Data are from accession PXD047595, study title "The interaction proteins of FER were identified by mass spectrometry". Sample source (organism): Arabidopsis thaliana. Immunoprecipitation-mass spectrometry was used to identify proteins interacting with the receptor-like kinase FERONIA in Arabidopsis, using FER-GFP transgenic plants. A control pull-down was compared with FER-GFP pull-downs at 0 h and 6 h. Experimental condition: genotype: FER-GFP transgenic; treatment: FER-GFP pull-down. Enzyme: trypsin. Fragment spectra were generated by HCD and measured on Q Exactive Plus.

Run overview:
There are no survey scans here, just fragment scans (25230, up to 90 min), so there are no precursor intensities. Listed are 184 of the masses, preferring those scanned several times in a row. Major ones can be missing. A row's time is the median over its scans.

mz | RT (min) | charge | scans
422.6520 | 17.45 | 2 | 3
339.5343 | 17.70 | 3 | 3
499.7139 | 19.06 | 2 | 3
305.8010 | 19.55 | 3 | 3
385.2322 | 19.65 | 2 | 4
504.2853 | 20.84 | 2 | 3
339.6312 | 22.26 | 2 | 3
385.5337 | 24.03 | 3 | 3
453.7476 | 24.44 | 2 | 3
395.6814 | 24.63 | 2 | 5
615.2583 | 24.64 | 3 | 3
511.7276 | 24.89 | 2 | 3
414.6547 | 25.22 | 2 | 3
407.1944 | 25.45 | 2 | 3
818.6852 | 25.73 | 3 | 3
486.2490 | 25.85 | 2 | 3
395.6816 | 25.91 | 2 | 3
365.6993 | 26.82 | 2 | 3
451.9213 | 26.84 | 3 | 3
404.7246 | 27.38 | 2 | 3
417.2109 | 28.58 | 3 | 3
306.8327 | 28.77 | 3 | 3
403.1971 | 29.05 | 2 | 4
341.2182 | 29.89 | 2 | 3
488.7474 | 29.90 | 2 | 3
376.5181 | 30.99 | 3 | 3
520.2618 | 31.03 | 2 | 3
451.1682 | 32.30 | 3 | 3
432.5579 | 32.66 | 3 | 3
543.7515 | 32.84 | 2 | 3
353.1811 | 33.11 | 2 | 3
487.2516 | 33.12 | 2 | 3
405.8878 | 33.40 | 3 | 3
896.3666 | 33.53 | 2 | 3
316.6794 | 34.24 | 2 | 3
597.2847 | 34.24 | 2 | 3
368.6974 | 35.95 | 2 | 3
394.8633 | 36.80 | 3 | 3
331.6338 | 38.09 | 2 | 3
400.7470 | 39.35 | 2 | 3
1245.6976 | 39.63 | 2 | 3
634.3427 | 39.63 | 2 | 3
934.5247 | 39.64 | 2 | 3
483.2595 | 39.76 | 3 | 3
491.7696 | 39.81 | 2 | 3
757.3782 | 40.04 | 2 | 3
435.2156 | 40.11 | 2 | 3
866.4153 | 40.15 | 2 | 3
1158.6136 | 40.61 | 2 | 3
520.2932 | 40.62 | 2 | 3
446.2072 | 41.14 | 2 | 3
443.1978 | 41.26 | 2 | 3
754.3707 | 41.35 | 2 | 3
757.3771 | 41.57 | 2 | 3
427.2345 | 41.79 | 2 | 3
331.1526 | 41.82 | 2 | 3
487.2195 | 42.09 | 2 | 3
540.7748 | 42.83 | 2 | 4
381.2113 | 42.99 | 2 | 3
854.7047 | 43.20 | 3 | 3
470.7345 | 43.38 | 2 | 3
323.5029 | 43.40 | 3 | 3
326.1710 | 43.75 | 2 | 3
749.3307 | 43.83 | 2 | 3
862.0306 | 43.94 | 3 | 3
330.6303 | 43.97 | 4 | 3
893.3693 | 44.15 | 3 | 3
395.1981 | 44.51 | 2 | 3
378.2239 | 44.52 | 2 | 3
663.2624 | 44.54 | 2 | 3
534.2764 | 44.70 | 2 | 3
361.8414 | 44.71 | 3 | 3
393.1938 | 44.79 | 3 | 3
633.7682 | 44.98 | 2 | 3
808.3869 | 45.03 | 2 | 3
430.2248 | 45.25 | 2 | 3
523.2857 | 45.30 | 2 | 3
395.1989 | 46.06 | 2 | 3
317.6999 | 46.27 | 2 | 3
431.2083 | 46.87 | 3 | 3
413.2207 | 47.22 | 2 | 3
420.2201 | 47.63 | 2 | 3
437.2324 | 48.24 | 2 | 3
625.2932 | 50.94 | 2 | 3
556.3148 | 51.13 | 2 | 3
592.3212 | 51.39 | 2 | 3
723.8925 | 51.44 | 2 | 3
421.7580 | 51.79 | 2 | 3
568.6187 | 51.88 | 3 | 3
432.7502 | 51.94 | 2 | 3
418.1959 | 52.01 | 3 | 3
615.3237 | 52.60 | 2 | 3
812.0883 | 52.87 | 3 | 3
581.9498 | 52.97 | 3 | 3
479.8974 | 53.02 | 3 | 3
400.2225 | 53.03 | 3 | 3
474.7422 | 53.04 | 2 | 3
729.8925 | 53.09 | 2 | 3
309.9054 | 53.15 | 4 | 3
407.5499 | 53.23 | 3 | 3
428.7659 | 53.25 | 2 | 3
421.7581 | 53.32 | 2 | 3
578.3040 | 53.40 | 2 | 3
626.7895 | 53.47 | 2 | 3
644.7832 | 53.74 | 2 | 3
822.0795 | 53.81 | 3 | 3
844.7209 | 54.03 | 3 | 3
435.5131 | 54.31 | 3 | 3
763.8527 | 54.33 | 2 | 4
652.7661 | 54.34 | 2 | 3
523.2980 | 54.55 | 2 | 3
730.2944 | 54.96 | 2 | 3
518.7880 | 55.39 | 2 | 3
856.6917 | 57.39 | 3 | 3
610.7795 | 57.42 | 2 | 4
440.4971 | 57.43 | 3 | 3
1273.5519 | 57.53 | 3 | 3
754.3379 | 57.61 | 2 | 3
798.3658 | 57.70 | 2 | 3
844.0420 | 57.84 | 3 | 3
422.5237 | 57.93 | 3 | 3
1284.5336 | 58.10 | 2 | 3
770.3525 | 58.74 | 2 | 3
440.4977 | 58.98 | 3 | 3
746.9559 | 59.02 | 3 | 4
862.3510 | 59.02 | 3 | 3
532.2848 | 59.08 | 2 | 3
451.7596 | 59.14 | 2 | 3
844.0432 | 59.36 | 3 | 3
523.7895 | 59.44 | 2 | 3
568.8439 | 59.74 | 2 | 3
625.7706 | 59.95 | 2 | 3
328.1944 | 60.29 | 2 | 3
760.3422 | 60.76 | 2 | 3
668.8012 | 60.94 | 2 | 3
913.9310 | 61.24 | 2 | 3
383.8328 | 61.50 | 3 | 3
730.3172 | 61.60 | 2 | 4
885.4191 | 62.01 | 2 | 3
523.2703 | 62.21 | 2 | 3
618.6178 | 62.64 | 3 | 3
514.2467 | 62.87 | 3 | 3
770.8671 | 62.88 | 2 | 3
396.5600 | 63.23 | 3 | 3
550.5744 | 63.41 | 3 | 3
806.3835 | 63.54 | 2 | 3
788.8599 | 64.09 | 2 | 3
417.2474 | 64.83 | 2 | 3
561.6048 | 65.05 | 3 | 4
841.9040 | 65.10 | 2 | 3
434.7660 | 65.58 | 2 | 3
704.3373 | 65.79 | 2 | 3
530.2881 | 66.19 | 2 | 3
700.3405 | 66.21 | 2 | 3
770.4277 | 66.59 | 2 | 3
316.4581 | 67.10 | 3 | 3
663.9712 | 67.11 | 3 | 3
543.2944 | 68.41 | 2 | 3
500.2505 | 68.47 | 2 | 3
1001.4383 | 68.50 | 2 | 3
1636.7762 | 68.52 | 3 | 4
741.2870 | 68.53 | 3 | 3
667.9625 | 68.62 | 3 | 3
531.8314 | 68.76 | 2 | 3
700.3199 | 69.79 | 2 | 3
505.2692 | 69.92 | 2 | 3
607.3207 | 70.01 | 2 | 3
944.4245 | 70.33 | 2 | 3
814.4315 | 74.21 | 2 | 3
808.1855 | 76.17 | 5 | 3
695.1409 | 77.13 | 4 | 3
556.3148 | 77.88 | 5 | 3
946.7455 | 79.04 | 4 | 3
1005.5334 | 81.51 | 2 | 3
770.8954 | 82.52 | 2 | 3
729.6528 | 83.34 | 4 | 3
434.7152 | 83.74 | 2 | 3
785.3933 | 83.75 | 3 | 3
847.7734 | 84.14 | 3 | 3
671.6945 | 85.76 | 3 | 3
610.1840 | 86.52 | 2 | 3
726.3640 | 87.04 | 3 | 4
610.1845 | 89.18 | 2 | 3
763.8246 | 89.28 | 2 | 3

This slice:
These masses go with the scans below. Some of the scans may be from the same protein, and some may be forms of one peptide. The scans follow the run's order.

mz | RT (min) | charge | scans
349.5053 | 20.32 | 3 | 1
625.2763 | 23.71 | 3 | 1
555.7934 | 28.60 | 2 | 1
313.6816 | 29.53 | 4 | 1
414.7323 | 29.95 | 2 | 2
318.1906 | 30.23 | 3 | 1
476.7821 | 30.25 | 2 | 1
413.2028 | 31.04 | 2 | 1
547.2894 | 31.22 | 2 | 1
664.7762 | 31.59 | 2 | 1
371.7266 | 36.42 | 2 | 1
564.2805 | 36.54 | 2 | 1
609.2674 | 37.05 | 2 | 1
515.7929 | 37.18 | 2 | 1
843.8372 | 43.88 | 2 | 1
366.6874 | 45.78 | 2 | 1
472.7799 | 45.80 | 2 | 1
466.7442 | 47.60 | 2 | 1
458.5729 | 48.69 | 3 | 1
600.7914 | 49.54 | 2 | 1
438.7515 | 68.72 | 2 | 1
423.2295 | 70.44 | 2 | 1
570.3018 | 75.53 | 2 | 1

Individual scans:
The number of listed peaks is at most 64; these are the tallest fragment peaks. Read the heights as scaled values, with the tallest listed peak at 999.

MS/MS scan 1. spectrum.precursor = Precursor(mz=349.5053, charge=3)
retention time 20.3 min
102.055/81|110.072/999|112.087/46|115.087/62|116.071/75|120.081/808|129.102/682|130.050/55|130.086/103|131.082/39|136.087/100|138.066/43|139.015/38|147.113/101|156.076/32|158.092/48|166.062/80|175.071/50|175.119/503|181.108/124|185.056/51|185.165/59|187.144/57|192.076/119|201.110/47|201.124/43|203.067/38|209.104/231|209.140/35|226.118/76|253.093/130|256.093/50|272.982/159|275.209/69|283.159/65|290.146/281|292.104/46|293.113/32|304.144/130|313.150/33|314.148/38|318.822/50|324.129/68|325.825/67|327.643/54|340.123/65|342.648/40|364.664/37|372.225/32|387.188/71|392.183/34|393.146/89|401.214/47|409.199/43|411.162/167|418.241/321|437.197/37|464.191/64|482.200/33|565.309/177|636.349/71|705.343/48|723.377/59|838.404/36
Proposed peptide: AHDSAFKDR (confident)
Source protein: Photosynthetic NDH subunit of lumenal location 1, chloroplastic (PNSL1, O80634)
Annotation:
- imm(H), 110.07
- imm(F), 120.08
- y1, 175.12
- y3, 418.24
- y2, 290.15
- b2, 209.10
- y4, 565.31
- b4, 411.16
- int HD, 253.09
- a2, 181.11
- b4-H2O, 393.15
- y5, 636.35
- b3, 324.13
- y8+++, 325.83
- y4++, 283.16
- int HDS, 340.12
- b5-H2O, 464.19
- y6, 723.38
- int DS-H2O, 185.06
- int DS-CO, 175.07
- y1-NH3, 158.09
- y3-NH3++, 201.11
- y3-NH3, 401.21
- imm(R-NH3), 112.09
- int DS, 203.07
- y7, 838.40
- b5, 482.20

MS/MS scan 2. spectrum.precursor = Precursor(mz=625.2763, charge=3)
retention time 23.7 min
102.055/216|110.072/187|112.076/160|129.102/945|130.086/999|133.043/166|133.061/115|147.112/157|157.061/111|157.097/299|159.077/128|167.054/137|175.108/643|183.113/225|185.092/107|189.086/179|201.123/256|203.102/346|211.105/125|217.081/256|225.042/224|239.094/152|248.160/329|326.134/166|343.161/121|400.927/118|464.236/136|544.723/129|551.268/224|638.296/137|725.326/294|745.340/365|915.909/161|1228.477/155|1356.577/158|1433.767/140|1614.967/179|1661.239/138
Proposed peptide: TTTDVKDGDSESSSSETK (confident)
Source protein: Transmembrane protein (C24_LOCUS20097, A0A5S9XYB9)
Annotation:
- y1-NH3, 130.09
- y1-H2O, 129.10
- a2, 175.11
- b2, 203.10
- y2, 248.16
- y7, 725.33
- int TD, 217.08
- y5, 551.27
- imm(E), 102.06
- int TD-CO, 189.09
- y13, 1356.58
- y1, 147.11
- y12, 1228.48
- y6, 638.30
- y4, 464.24
- b2-H2O, 185.09

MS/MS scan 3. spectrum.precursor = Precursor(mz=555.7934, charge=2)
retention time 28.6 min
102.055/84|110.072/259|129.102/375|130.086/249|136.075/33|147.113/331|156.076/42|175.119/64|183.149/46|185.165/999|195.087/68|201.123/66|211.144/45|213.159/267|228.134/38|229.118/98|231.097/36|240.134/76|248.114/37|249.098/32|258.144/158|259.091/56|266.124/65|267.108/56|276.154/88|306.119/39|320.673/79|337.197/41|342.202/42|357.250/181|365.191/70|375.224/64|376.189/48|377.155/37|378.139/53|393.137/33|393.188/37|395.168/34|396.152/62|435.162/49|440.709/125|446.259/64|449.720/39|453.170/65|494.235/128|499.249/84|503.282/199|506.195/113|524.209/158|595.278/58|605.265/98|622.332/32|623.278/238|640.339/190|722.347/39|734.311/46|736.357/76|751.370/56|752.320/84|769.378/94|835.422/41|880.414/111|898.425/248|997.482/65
Proposed peptide: LVEEHGAVEK (confident)
Source protein: Clustered mitochondria protein homolog (AT9943_LOCUS13402, A0A7G2EQQ3)
Annotation:
- a2, 185.17
- y1-H2O, 129.10
- y1, 147.11
- b2, 213.16
- imm(H), 110.07
- y1-NH3, 130.09
- y8, 898.43
- y5, 503.28
- y6, 640.34
- y2-H2O, 258.14
- y8-H2O++, 440.71
- y8-H2O, 880.41
- int VE, 229.12
- y7, 769.38
- y2, 276.15
- y9++, 499.25
- imm(E), 102.06
- y6++, 320.67
- b7, 736.36
- int HGAV, 365.19
- int HG, 195.09
- int VE-CO, 201.12
- int EEHG, 453.17
- int HGA, 266.12
- y3, 375.22
- y4, 446.26
- int EEH, 396.15
- int EE, 259.09
- y7-H2O, 751.37
- int EH, 267.11
- int EEH-H2O, 378.14
- y7-H2O++, 376.19
- b3, 342.20
- b8, 835.42
- y8++, 449.72
- int GAV, 228.13
- int EE-CO, 231.10
- int EHGA, 395.17
- y6-H2O, 622.33
- int EH-H2O, 249.10

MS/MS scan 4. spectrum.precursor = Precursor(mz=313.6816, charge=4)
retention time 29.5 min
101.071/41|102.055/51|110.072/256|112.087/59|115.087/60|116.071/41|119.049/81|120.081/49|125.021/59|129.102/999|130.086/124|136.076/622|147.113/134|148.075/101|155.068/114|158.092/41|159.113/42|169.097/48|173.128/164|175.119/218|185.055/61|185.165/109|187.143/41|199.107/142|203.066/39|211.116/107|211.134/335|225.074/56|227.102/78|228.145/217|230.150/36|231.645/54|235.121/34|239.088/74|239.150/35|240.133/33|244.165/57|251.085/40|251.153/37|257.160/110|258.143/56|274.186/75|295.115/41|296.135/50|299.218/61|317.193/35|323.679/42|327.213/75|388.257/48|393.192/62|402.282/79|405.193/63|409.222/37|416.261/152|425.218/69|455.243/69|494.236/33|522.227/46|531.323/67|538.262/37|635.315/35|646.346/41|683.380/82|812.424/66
Proposed peptide: LTKPETGHLQK (probable)
Source protein: Large ribosomal subunit protein uL3c (RPL3A, Q9SKX4)
Annotation:
- y1-H2O, 129.10
- imm(H), 110.07
- y1, 147.11
- y1-NH3, 130.09
- y2-H2O, 257.16
- y6, 683.38
- y8++, 455.24
- y7, 812.42
- y2-NH3, 258.14
- imm(E), 102.06
- y3, 388.26
- imm(Q), 101.07
- a2, 187.14

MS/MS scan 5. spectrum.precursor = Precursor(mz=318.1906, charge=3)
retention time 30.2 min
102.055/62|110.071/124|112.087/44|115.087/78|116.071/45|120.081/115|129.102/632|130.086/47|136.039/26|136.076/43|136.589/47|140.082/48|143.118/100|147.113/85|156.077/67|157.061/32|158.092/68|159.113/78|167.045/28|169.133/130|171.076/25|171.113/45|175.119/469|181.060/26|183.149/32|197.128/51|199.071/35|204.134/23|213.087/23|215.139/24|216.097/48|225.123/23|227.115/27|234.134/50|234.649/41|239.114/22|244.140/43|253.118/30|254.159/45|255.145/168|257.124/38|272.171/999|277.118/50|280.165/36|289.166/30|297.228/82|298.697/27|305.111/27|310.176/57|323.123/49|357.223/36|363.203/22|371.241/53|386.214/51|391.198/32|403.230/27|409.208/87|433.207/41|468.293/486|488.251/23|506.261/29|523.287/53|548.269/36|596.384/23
Proposed peptide: NELKPVPR (confident)
Source protein: DUF3700 domain-containing protein (At5g43830, A0A178U6D3)
Annotation:
- y2, 272.17
- y4, 468.29
- y1, 175.12
- y2-NH3, 255.15
- int PV-CO, 169.13
- y1-NH3, 158.09
- imm(E), 102.06
- y3, 371.24
- int PV, 197.13
- b4-H2O++, 234.13
- a2, 216.10
- y2++, 136.59
- y2-H2O, 254.16
- imm(R-NH3), 112.09
- y4++, 234.65
- y5++, 298.70
- y5, 596.38

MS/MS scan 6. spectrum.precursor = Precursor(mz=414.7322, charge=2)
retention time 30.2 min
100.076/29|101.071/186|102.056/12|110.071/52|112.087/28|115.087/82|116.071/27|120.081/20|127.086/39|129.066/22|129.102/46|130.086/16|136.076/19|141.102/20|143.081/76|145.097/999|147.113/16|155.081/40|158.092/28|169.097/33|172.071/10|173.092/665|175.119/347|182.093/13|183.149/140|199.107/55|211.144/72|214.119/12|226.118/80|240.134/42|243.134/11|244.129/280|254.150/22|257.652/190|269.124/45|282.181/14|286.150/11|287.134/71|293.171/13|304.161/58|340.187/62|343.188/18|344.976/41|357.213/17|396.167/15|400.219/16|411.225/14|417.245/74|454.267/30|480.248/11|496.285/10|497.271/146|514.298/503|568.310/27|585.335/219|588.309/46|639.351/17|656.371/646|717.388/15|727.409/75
Proposed peptide: TAAAPIER (confident)
Source protein: ADP,ATP carrier protein 1, mitochondrial (AAC1, P31167) (or a close relative)
Annotation:
- a2, 145.10
- b2, 173.09
- y6, 656.37
- y4, 514.30
- y1, 175.12
- b3, 244.13
- y5, 585.34
- y4++, 257.65
- y4-NH3, 497.27
- int PI-CO, 183.15
- int AA-CO, 115.09
- b3-H2O, 226.12
- int AA, 143.08
- y7, 727.41
- y3, 417.25
- int PI, 211.14
- y2-NH3, 287.13
- int PIE, 340.19
- y2, 304.16
- int AAP, 240.13
- b2-H2O, 155.08
- int AP, 169.10
- imm(R-NH3), 112.09
- y1-NH3, 158.09
- y5-NH3, 568.31
- int AP-CO, 141.10
- y6-NH3, 639.35
- y3-NH3, 400.22
- int APIE, 411.23
- int API, 282.18
- y5++, 293.17
- imm(E), 102.06
- int AAA, 214.12
- y2-H2O, 286.15
- int IE, 243.13
- y4-H2O, 496.29

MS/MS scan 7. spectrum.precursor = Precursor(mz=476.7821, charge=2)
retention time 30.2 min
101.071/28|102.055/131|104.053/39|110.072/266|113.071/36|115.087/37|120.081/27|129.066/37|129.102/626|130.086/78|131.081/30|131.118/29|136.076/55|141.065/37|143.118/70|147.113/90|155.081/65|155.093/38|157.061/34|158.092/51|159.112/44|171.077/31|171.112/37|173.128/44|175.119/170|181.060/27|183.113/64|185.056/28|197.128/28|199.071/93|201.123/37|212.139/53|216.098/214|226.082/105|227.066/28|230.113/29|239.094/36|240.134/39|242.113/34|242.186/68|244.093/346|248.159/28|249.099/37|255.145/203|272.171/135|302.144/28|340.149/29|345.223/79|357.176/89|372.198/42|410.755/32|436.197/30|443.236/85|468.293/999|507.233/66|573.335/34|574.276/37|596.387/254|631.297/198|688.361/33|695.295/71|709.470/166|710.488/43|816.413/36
Same neutral mass as scan 5, at another charge and at about the same time. Recurring here: that scan's y1, y2, y4 and y5.
Proposed peptide: NELKPVPR (confident)
Source protein: DUF3700 domain-containing protein (At5g43830, A0A178U6D3)
Annotation:
- y4, 468.29
- b2, 244.09
- y5, 596.39
- a2, 216.10
- y2-NH3, 255.15
- y1, 175.12
- y6, 709.47
- y2, 272.17
- imm(E), 102.06
- b2-H2O, 226.08
- b3, 357.18
- int LK, 242.19
- y1-NH3, 158.09
- y7-H2O++, 410.76
- b3-NH3, 340.15
- b2-NH3, 227.07
- int PV, 197.13

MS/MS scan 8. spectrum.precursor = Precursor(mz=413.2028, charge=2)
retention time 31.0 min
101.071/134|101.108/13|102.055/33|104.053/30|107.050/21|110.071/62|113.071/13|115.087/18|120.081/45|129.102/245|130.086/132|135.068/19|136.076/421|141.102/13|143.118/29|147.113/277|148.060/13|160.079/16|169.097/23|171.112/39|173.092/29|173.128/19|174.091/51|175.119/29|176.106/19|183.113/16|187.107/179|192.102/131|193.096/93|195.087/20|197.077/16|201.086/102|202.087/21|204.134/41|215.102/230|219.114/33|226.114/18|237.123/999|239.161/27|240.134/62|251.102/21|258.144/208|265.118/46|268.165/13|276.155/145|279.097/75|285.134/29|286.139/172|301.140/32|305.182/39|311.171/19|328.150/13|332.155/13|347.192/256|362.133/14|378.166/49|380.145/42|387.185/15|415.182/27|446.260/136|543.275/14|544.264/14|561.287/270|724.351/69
Proposed peptide: TYDVAEK (confident)
Source protein: Fructose-bisphosphate aldolase 2, chloroplastic (FBA2, Q944G9) (or a close relative)
Annotation:
- a2, 237.12
- imm(Y), 136.08
- y1, 147.11
- y5, 561.29
- y3, 347.19
- y1-H2O, 129.10
- int DV, 215.10
- y2-H2O, 258.14
- int DV-CO, 187.11
- int DVA, 286.14
- y2, 276.16
- y4, 446.26
- y1-NH3, 130.09
- int AE, 201.09
- int YD, 279.10
- y6, 724.35
- int YDV, 378.17
- b2, 265.12
- b3, 380.15
- int VA, 171.11
- imm(E), 102.06
- int VA-CO, 143.12
- int AE-CO, 173.09
- int DVAE, 415.18
- int YD-CO, 251.10
- y5-NH3, 544.26
- b3-H2O, 362.13
- y5-H2O, 543.28
- imm(K), 101.11

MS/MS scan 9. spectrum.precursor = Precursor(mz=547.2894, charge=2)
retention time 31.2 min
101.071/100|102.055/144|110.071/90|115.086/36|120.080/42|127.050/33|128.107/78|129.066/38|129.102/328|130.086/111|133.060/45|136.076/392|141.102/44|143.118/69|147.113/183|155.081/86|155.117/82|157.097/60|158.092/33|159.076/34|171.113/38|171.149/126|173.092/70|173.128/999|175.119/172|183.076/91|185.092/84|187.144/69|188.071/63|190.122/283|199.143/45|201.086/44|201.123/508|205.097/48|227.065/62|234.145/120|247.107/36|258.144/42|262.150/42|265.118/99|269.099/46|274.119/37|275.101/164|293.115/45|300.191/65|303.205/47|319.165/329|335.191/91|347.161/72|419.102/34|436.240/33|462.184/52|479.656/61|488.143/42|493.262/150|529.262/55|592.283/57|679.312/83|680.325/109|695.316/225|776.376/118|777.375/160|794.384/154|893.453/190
Proposed peptide: TVVVSDGTTSK (confident)
Source protein: Vesicle-associated protein 1-3 (PVA13, Q84WW5)
Annotation:
- a2, 173.13
- b2, 201.12
- y1-H2O, 129.10
- y7, 695.32
- y9, 893.45
- y1, 147.11
- y8, 794.38
- y5, 493.26
- int VV-CO, 171.15
- y2, 234.15
- y8-H2O, 776.38
- y1-NH3, 130.09
- y3, 335.19
- b3, 300.19
- int VV, 199.14
- int GT, 159.08
- y4, 436.24

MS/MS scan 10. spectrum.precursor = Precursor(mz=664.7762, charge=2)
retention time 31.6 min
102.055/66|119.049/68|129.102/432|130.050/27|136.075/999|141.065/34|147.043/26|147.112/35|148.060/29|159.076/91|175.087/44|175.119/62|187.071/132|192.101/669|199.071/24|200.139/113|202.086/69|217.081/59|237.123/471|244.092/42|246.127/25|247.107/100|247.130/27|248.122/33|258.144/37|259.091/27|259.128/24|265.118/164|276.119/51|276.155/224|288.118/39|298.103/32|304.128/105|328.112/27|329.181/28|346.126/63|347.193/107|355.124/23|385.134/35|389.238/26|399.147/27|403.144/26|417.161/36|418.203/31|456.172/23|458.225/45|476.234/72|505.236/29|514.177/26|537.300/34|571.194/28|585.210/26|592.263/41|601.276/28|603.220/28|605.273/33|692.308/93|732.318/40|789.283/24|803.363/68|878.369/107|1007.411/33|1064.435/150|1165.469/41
Proposed peptide: YTGEGESEEAKE (confident)
Source protein: Fructose-bisphosphate aldolase 2, chloroplastic (FBA2, Q944G9) (or a close relative)
Annotation:
- imm(Y), 136.08
- a2, 237.12
- y2, 276.16
- b2, 265.12
- y10, 1064.44
- int GE, 187.07
- int AK, 200.14
- y3, 347.19
- y8, 878.37
- b3-H2O, 304.13
- b2-H2O, 247.11
- y6, 692.31
- int TG, 159.08
- y4, 476.23
- imm(E), 102.06
- int ESE, 346.13
- int ES, 217.08
- y4-H2O, 458.23
- int GEG, 244.09
- y11, 1165.47
- int TGE, 288.12
- y2-H2O, 258.14
- int SEEA, 417.16
- int TG-H2O, 141.07
- y9, 1007.41
- y5, 605.27
- y1, 148.06
- y3-H2O, 329.18
- int ESE-H2O, 328.11
- int EE, 259.09
- y1-H2O, 130.05
- int EGES, 403.14
- int ES-H2O, 199.07
- y2-NH3, 259.13

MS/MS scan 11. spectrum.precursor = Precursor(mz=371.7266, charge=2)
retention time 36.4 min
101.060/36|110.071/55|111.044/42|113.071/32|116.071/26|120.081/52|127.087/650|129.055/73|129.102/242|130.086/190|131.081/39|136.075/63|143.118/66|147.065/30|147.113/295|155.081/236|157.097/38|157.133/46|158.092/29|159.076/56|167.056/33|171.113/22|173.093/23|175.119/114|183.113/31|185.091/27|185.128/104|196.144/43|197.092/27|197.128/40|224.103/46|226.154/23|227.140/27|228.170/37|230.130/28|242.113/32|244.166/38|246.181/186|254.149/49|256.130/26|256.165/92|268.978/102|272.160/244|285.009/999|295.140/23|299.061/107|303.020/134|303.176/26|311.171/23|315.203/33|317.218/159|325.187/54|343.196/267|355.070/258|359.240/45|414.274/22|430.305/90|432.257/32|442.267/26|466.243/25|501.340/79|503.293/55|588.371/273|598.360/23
Proposed peptide: GPSALAVK (confident)
Source protein: Fructose-bisphosphate aldolase 2, chloroplastic (FBA2, Q944G9) (or a close relative)
Annotation:
- a2, 127.09
- y1, 147.11
- y6, 588.37
- int SALA, 343.20
- int SAL, 272.16
- y1-H2O, 129.10
- b2, 155.08
- y1-NH3, 130.09
- y2, 246.18
- y3, 317.22
- int ALA, 256.17
- y4, 430.31
- y5, 501.34
- int SAL-H2O, 254.15
- b3-H2O, 224.10
- y2-H2O, 228.17
- b3, 242.11
- int PSA, 256.13
- b4-H2O, 295.14

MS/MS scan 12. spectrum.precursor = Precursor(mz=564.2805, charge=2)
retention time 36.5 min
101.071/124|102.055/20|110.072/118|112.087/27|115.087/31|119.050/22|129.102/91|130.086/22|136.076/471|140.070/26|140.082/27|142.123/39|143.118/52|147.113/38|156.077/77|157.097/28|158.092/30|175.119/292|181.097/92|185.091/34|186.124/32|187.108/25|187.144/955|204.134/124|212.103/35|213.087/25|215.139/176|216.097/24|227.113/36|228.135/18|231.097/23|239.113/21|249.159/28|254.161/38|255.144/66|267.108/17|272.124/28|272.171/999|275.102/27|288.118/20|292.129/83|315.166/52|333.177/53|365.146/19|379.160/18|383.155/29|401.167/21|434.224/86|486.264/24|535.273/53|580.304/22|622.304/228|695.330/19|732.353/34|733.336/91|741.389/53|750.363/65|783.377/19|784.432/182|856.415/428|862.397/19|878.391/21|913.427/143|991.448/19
Proposed peptide: TLYQSTTEGK (confident)
Source protein: Fructose-bisphosphate aldolase 2, chloroplastic (FBA2, Q944G9)
Annotation:
- a2, 187.14
- imm(Y), 136.08
- y6, 622.30
- b2, 215.14
- y8, 913.43
- y2, 204.13
- imm(Q), 101.07
- y7-NH3, 733.34
- y1-H2O, 129.10
- y4, 434.22
- int YQ, 292.13
- y7, 750.36
- y5, 535.27
- y3, 333.18
- y3-H2O, 315.17
- y1, 147.11
- y7-H2O, 732.35
- y2-H2O, 186.12
- y2-NH3, 187.11
- int TE-H2O, 213.09
- int QS, 216.10
- int TE, 231.10
- y1-NH3, 130.09
- int TEG, 288.12
- imm(E), 102.06
- int YQS, 379.16

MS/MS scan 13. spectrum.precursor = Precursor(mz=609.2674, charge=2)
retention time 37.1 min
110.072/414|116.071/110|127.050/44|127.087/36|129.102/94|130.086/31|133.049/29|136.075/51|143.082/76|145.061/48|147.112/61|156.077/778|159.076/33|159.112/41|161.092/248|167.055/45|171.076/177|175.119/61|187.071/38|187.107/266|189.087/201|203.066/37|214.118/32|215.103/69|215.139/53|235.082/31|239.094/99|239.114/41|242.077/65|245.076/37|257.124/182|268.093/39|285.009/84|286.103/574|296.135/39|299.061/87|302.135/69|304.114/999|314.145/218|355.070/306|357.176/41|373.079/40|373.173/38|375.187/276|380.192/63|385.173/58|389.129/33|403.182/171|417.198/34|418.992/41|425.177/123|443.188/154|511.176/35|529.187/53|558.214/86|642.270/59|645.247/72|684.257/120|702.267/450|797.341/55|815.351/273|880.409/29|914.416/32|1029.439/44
Proposed peptide: TSDVIGSDEGTH (confident)
Source protein: PYK10-binding protein 1 (PBP1, O04314)
Annotation:
- b3, 304.11
- y1, 156.08
- b3-H2O, 286.10
- y7, 702.27
- imm(H), 110.07
- a4, 375.19
- y8, 815.35
- int DV-CO, 187.11
- a2, 161.09
- y3, 314.15
- b2, 189.09
- y2, 257.12
- b2-H2O, 171.08
- b4, 403.18
- y4, 443.19
- y4-H2O, 425.18
- y7-H2O, 684.26
- y5, 558.21
- y6, 645.25
- int DV, 215.10
- int SDV, 302.14
- b4-H2O, 385.17
- y8-H2O, 797.34
- int GS, 145.06
- y10, 1029.44
- int GS-H2O, 127.05
- y2-H2O, 239.11
- y3-H2O, 296.14
- int IGSD, 373.17
- int EG, 187.07
- int DE, 245.08
- int SD, 203.07
- int GSDE, 389.13
- int GT, 159.08
- y9, 914.42

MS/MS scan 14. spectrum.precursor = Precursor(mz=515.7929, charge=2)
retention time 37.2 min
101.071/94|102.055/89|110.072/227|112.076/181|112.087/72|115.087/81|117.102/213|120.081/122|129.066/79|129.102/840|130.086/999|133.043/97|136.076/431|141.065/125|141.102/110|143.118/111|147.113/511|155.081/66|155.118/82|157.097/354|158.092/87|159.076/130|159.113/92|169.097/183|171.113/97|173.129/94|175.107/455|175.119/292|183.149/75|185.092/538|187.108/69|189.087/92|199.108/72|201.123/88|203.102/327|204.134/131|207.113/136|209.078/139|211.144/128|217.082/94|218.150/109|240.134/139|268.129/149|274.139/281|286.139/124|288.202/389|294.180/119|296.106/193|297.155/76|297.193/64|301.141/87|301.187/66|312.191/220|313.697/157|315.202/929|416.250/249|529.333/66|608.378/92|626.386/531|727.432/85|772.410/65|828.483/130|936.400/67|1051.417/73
Proposed peptide: TTTTPLTPAK (confident)
Source protein: PYK10-binding protein 1 (PBP1, O04314) (or a close relative)
Annotation:
- y1-NH3, 130.09
- y3, 315.20
- y1-H2O, 129.10
- b2-H2O, 185.09
- y6, 626.39
- y1, 147.11
- a2, 175.11
- b2, 203.10
- y4, 416.25
- int TPL, 312.19
- int PA, 169.10
- y6++, 313.70
- y8, 828.48
- int PL, 211.14
- b3-H2O, 286.14
- int TPL-H2O, 294.18
- int PA-CO, 141.10
- y2, 218.15
- int TP-CO, 171.11
- y6-H2O, 608.38
- y2-NH3, 201.12
- y7, 727.43
- int PL-CO, 183.15
- int TP, 199.11
- y5, 529.33
- y3-H2O, 297.19

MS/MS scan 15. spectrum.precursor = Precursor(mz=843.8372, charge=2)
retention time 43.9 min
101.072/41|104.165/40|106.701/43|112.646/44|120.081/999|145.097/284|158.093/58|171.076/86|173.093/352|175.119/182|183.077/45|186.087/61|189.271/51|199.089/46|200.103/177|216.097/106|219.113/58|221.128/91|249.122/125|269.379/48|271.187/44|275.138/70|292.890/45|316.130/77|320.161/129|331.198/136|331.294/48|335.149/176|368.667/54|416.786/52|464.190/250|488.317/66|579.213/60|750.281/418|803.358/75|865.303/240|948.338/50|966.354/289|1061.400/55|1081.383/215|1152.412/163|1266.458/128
Proposed peptide: TAFTNADTDGNDEC[Carbamidomethyl]R (confident)
Source protein: EP1-like glycoprotein 3 (At1g78850, Q9ZVA4)
Annotation:
- imm(F), 120.08
- y6, 750.28
- b2, 173.09
- y8, 966.35
- a2, 145.10
- y3, 464.19
- y7, 865.30
- y9, 1081.38
- y1, 175.12
- y2, 335.15
- y10, 1152.41
- b3, 320.16
- y11, 1266.46
- int FT, 249.12
- int TN, 216.10
- int FT-CO, 221.13
- int NA, 186.09
- y4, 579.21
- y1-NH3, 158.09
- int AF, 219.11
- y8-H2O, 948.34

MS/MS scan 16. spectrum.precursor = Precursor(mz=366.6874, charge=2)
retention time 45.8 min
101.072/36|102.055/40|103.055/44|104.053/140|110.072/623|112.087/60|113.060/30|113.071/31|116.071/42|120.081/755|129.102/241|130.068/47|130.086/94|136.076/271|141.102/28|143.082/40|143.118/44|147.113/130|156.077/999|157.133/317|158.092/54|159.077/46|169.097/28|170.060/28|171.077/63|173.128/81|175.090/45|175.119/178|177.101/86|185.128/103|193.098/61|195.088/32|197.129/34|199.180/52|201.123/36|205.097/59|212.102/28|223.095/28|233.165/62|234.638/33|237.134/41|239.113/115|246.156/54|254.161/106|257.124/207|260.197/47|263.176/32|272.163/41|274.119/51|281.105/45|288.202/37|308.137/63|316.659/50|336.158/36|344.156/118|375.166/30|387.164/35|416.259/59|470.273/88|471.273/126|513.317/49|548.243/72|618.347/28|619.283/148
Proposed peptide: IAGFSTH (probable)
Source protein: Small ribosomal subunit protein eS17z (RPS17A, P49205) (or a close relative)
Annotation:
- y1, 156.08
- imm(F), 120.08
- imm(H), 110.07
- a2, 157.13
- y2, 257.12
- y6, 619.28
- y3, 344.16
- y2-H2O, 239.11
- b2, 185.13
- int GF-CO, 177.10
- y5, 548.24
- int GF, 205.10

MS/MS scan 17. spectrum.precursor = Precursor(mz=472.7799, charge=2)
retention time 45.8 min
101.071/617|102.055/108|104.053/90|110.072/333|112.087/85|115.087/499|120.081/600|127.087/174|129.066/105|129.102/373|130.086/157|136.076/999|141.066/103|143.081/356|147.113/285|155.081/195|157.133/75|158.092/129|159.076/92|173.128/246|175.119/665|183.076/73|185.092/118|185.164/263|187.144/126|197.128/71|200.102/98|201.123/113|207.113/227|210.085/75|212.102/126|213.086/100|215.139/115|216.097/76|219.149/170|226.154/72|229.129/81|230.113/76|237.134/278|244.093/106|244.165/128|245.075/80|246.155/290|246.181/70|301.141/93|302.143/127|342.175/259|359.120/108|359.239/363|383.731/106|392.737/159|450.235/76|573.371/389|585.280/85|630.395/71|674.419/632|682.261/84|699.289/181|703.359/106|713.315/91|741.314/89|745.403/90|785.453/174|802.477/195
Proposed peptide: AAQTTLLAR (confident)
Source protein: Fructose-bisphosphate aldolase 2, chloroplastic (FBA2, Q944G9)
Annotation:
- y1, 175.12
- y6, 674.42
- imm(Q), 101.07
- a2, 115.09
- y5, 573.37
- y3, 359.24
- b2, 143.08
- y2, 246.16
- y7, 802.48
- y7-NH3, 785.45
- y7-H2O++, 392.74
- y1-NH3, 158.09
- imm(R-NH3), 112.09
- y2-NH3, 229.13

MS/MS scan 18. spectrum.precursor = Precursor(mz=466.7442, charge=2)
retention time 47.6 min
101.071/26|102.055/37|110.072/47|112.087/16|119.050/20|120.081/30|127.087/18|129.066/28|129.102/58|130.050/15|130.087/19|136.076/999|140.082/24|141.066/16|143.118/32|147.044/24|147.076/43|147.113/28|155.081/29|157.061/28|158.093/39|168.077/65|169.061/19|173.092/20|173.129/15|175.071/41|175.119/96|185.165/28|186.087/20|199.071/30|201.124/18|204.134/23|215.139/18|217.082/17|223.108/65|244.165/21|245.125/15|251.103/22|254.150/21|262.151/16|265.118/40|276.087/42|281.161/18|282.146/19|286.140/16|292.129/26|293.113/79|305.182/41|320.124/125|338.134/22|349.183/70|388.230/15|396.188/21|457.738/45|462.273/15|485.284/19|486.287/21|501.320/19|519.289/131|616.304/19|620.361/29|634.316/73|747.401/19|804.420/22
Proposed peptide: QGLDGLSSR (confident)
Source protein: Fructose-bisphosphate aldolase 2, chloroplastic (FBA2, Q944G9)
Annotation:
- y5, 519.29
- y1, 175.12
- y6, 634.32
- y3, 349.18
- b2-H2O, 168.08
- precursor-H2O++, 457.74
- a2, 158.09
- a1, 101.07
- y8, 804.42
- b4-H2O, 396.19
- b2, 186.09
- y7, 747.40
- y6-H2O, 616.30
- b3-NH3, 282.15
- b2-NH3, 169.06
- b3-H2O, 281.16
- int GLD, 286.14
- imm(R-NH3), 112.09
- y2, 262.15
- y2-NH3, 245.13
- y4, 462.27

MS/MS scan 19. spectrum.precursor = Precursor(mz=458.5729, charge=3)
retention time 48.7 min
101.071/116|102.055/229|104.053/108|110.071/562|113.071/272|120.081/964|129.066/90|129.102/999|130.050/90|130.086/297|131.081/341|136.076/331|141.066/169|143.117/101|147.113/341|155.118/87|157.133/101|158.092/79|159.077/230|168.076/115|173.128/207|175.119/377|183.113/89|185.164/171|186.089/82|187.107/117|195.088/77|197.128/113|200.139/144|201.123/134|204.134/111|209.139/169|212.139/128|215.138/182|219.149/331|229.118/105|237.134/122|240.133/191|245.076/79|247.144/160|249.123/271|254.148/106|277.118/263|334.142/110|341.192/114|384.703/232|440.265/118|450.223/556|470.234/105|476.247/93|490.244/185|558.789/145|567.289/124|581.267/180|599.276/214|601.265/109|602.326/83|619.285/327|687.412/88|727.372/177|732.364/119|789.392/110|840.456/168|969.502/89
Proposed peptide: GTVFELKEEGHK (confident)
Source protein: PYK10-binding protein 1 (PBP1, O04314)
Annotation:
- y1-H2O, 129.10
- imm(F), 120.08
- imm(H), 110.07
- a2, 131.08
- y1, 147.11
- y1-NH3, 130.09
- b2, 159.08
- imm(E), 102.06
- y5, 599.28
- b3-H2O, 240.13
- y5-H2O, 581.27
- y6, 727.37
- b2-H2O, 141.07
- y7, 840.46
- y9++, 558.79
- y3, 341.19
- y4, 470.23
- y8-H2O++, 476.25
- y8, 969.50

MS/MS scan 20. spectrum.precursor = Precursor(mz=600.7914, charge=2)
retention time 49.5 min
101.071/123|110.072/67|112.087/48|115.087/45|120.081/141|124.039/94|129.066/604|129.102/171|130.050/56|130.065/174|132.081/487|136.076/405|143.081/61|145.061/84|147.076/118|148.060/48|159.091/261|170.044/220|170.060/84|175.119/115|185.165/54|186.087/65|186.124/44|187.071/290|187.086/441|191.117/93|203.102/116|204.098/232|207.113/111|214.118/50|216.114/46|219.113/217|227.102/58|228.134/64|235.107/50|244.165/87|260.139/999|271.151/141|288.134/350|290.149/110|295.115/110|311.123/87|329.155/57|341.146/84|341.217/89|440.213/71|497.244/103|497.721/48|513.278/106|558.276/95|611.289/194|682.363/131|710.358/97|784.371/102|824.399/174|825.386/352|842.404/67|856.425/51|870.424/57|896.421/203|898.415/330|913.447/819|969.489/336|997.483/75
Proposed peptide: TWGGRPENVNA (confident)
Source protein: Fructose-bisphosphate aldolase 2, chloroplastic (FBA2, Q944G9)
Annotation:
- a2, 260.14
- y9, 913.45
- b2, 288.13
- a9, 969.49
- b8, 898.42
- y2-NH3, 187.07
- imm(W), 159.09
- y2, 204.10
- y9-NH3, 896.42
- int GGR, 271.15
- int RPEN, 497.24
- b7, 784.37
- b5, 558.28
- int PEN, 341.15
- b9, 997.48
- int PENV, 440.21
- y2-H2O, 186.09
- a8, 870.42
- y8, 856.43
- imm(R-NH3), 112.09

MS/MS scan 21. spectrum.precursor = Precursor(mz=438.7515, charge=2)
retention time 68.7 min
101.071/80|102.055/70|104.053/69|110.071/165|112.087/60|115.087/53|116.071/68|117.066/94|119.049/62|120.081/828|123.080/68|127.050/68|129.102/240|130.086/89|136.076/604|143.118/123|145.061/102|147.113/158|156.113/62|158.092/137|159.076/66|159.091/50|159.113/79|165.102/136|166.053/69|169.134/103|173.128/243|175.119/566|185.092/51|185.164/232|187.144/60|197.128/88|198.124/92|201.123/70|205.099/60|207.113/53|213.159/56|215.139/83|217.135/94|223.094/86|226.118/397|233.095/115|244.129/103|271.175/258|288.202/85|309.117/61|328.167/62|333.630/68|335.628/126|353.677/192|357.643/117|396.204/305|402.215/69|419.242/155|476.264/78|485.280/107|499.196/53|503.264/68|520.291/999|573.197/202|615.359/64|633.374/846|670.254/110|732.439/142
Proposed peptide: GSVITMLR (confident)
Source protein: PYK10-binding protein 1 (PBP1, O04314) (or a close relative)
Annotation:
- y4, 520.29
- y5, 633.37
- y1, 175.12
- b3-H2O, 226.12
- y2-NH3, 271.18
- int VI-CO, 185.16
- y3, 419.24
- y6, 732.44
- y1-NH3, 158.09
- int TM, 233.10
- b3, 244.13
- b2, 145.06
- a2, 117.07
- int IT-H2O, 197.13
- y2, 288.20
- int IT, 215.14
- imm(M), 104.05
- y3-NH3, 402.22
- b2-H2O, 127.05
- y4-NH3, 503.26
- y5-H2O, 615.36
- int IT-CO, 187.14
- imm(R-NH3), 112.09
- int TM-CO, 205.10
- int VI, 213.16

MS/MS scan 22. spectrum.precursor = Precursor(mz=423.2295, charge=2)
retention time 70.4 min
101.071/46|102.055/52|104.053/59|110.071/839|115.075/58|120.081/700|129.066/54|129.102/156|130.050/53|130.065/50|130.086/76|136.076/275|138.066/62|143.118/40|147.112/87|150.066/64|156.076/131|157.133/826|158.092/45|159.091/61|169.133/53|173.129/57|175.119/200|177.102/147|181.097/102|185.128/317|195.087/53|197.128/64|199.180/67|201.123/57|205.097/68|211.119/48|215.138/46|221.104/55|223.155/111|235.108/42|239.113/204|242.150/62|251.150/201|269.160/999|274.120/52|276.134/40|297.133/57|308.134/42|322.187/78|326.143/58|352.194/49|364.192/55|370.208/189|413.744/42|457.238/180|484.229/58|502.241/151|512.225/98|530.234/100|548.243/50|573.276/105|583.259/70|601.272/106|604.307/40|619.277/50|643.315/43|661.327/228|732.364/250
Compared with scan 16, the neutral mass is about 113.08 Da heavier. The peaks in common include scan 16's b2. Moved by the same mass: scan 16's y1 to 269.16 (y2 here), y2 to 370.21 (y3 here), y3 to 457.24 (y4 here), y5 to 661.33 (y6 here), y6 to 732.36 (y7 here).
Proposed peptide: IAGFSTHL (confident)
Source protein: Small ribosomal subunit protein eS17z (RPS17A, P49205) (or a close relative)
Annotation:
- y2, 269.16
- imm(H), 110.07
- a2, 157.13
- imm(F), 120.08
- b2, 185.13
- y7, 732.36
- y6, 661.33
- int TH, 239.11
- y2-H2O, 251.15
- y3, 370.21
- y4, 457.24
- int GF-CO, 177.10
- int GF, 205.10
- b3, 242.15
- int STH, 326.14
- int TH-H2O, 221.10
- int AG, 129.07
- y3-H2O, 352.19
- int TH-CO, 211.12
- int AG-CO, 101.07
- y6-H2O, 643.32
- int FS, 235.11
- int STH-H2O, 308.13
- y5, 604.31
- int AGF, 276.13

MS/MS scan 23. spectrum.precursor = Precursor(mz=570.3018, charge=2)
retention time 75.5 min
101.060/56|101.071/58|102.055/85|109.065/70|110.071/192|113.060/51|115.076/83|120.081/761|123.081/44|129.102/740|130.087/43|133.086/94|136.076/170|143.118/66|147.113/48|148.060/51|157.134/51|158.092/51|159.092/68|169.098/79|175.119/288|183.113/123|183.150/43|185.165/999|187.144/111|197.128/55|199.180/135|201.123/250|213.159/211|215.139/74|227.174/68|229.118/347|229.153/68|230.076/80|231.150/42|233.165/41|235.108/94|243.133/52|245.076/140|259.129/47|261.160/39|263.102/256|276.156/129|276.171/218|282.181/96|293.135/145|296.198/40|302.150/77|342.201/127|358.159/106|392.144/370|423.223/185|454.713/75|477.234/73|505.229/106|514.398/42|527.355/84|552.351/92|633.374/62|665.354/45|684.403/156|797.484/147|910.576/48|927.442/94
Proposed peptide: LVFDEIFKE (likely)
Source protein: Large ribosomal subunit protein uL3c (RPL3A, Q9SKX4), if the peptide is right
Annotation:
- a2, 185.17
- imm(F), 120.08
- int FDE, 392.14
- b2, 213.16
- y3, 423.22
- y2, 276.16
- int FDEI, 505.23
- int DEI, 358.16
- y7, 927.44
- imm(E), 102.06
- y1, 148.06
- y2-NH3, 259.13
- y5, 665.35

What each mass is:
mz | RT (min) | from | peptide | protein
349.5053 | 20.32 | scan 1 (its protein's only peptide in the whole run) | AHDSAFKDR | PNSL1 (rests on one peptide)
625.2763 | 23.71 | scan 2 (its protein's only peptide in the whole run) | TTTDVKDGDSESSSSETK | Transmembrane protein (A0A5S9XYB9) (rests on one peptide)
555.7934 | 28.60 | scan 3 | LVEEHGAVEK | Clustered mitochondria protein homolog (A0A7G2EQQ3)
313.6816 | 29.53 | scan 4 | LTKPETGHLQK | RPL3A
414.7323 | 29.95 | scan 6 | TAAAPIER | AAC1 (or a close relative)
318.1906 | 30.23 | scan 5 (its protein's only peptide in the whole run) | NELKPVPR | DUF3700 domain-containing protein (A0A178U6D3) (rests on one peptide)
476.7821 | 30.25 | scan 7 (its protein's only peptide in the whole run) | NELKPVPR | DUF3700 domain-containing protein (A0A178U6D3) (rests on one peptide)
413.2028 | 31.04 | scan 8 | TYDVAEK | FBA2 (or a close relative)
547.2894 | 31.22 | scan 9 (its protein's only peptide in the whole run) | TVVVSDGTTSK | PVA13 (rests on one peptide)
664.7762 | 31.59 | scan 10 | YTGEGESEEAKE | FBA2 (or a close relative)
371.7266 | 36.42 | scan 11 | GPSALAVK | FBA2 (or a close relative)
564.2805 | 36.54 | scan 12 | TLYQSTTEGK | FBA2
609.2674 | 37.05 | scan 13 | TSDVIGSDEGTH | PBP1
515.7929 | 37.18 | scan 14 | TTTTPLTPAK | PBP1 (or a close relative)
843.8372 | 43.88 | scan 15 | TAFTNADTDGNDEC[Carbamidomethyl]R | At1g78850
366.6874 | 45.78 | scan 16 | IAGFSTH | RPS17A (or a close relative)
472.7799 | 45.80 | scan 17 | AAQTTLLAR | FBA2
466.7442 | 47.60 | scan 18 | QGLDGLSSR | FBA2
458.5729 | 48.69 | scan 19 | GTVFELKEEGHK | PBP1
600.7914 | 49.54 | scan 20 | TWGGRPENVNA | FBA2
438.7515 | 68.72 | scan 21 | GSVITMLR | PBP1 (or a close relative)
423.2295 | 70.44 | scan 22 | IAGFSTHL | RPS17A (or a close relative)
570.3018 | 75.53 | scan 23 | LVFDEIFKE (uncertain) | RPL3A, if the peptide is right

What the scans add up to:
- Scans 8, 10, 11, 12, 17, 18 and 20: 7 peptides of Fructose-bisphosphate aldolase 2, chloroplastic (FBA2, Q944G9). These scans cover residues 121-130, 164-172, 195-202, 239-245, 348-366 and 378-389 of its 398 residues. 3 of the peptides could also come from a close relative.
- Scans 13, 14, 19 and 21: 4 peptides of PYK10-binding protein 1 (PBP1, O04314). These scans cover residues 101-112, 144-153, 240-247 and 263-274 of its 298 residues. 2 of the peptides could also come from a close relative.
- Scans 16 and 22: 2 peptides of Small ribosomal subunit protein eS17z (RPS17A, P49205). These scans cover residues 50-57 of its 141 residues. Each could also come from a close relative.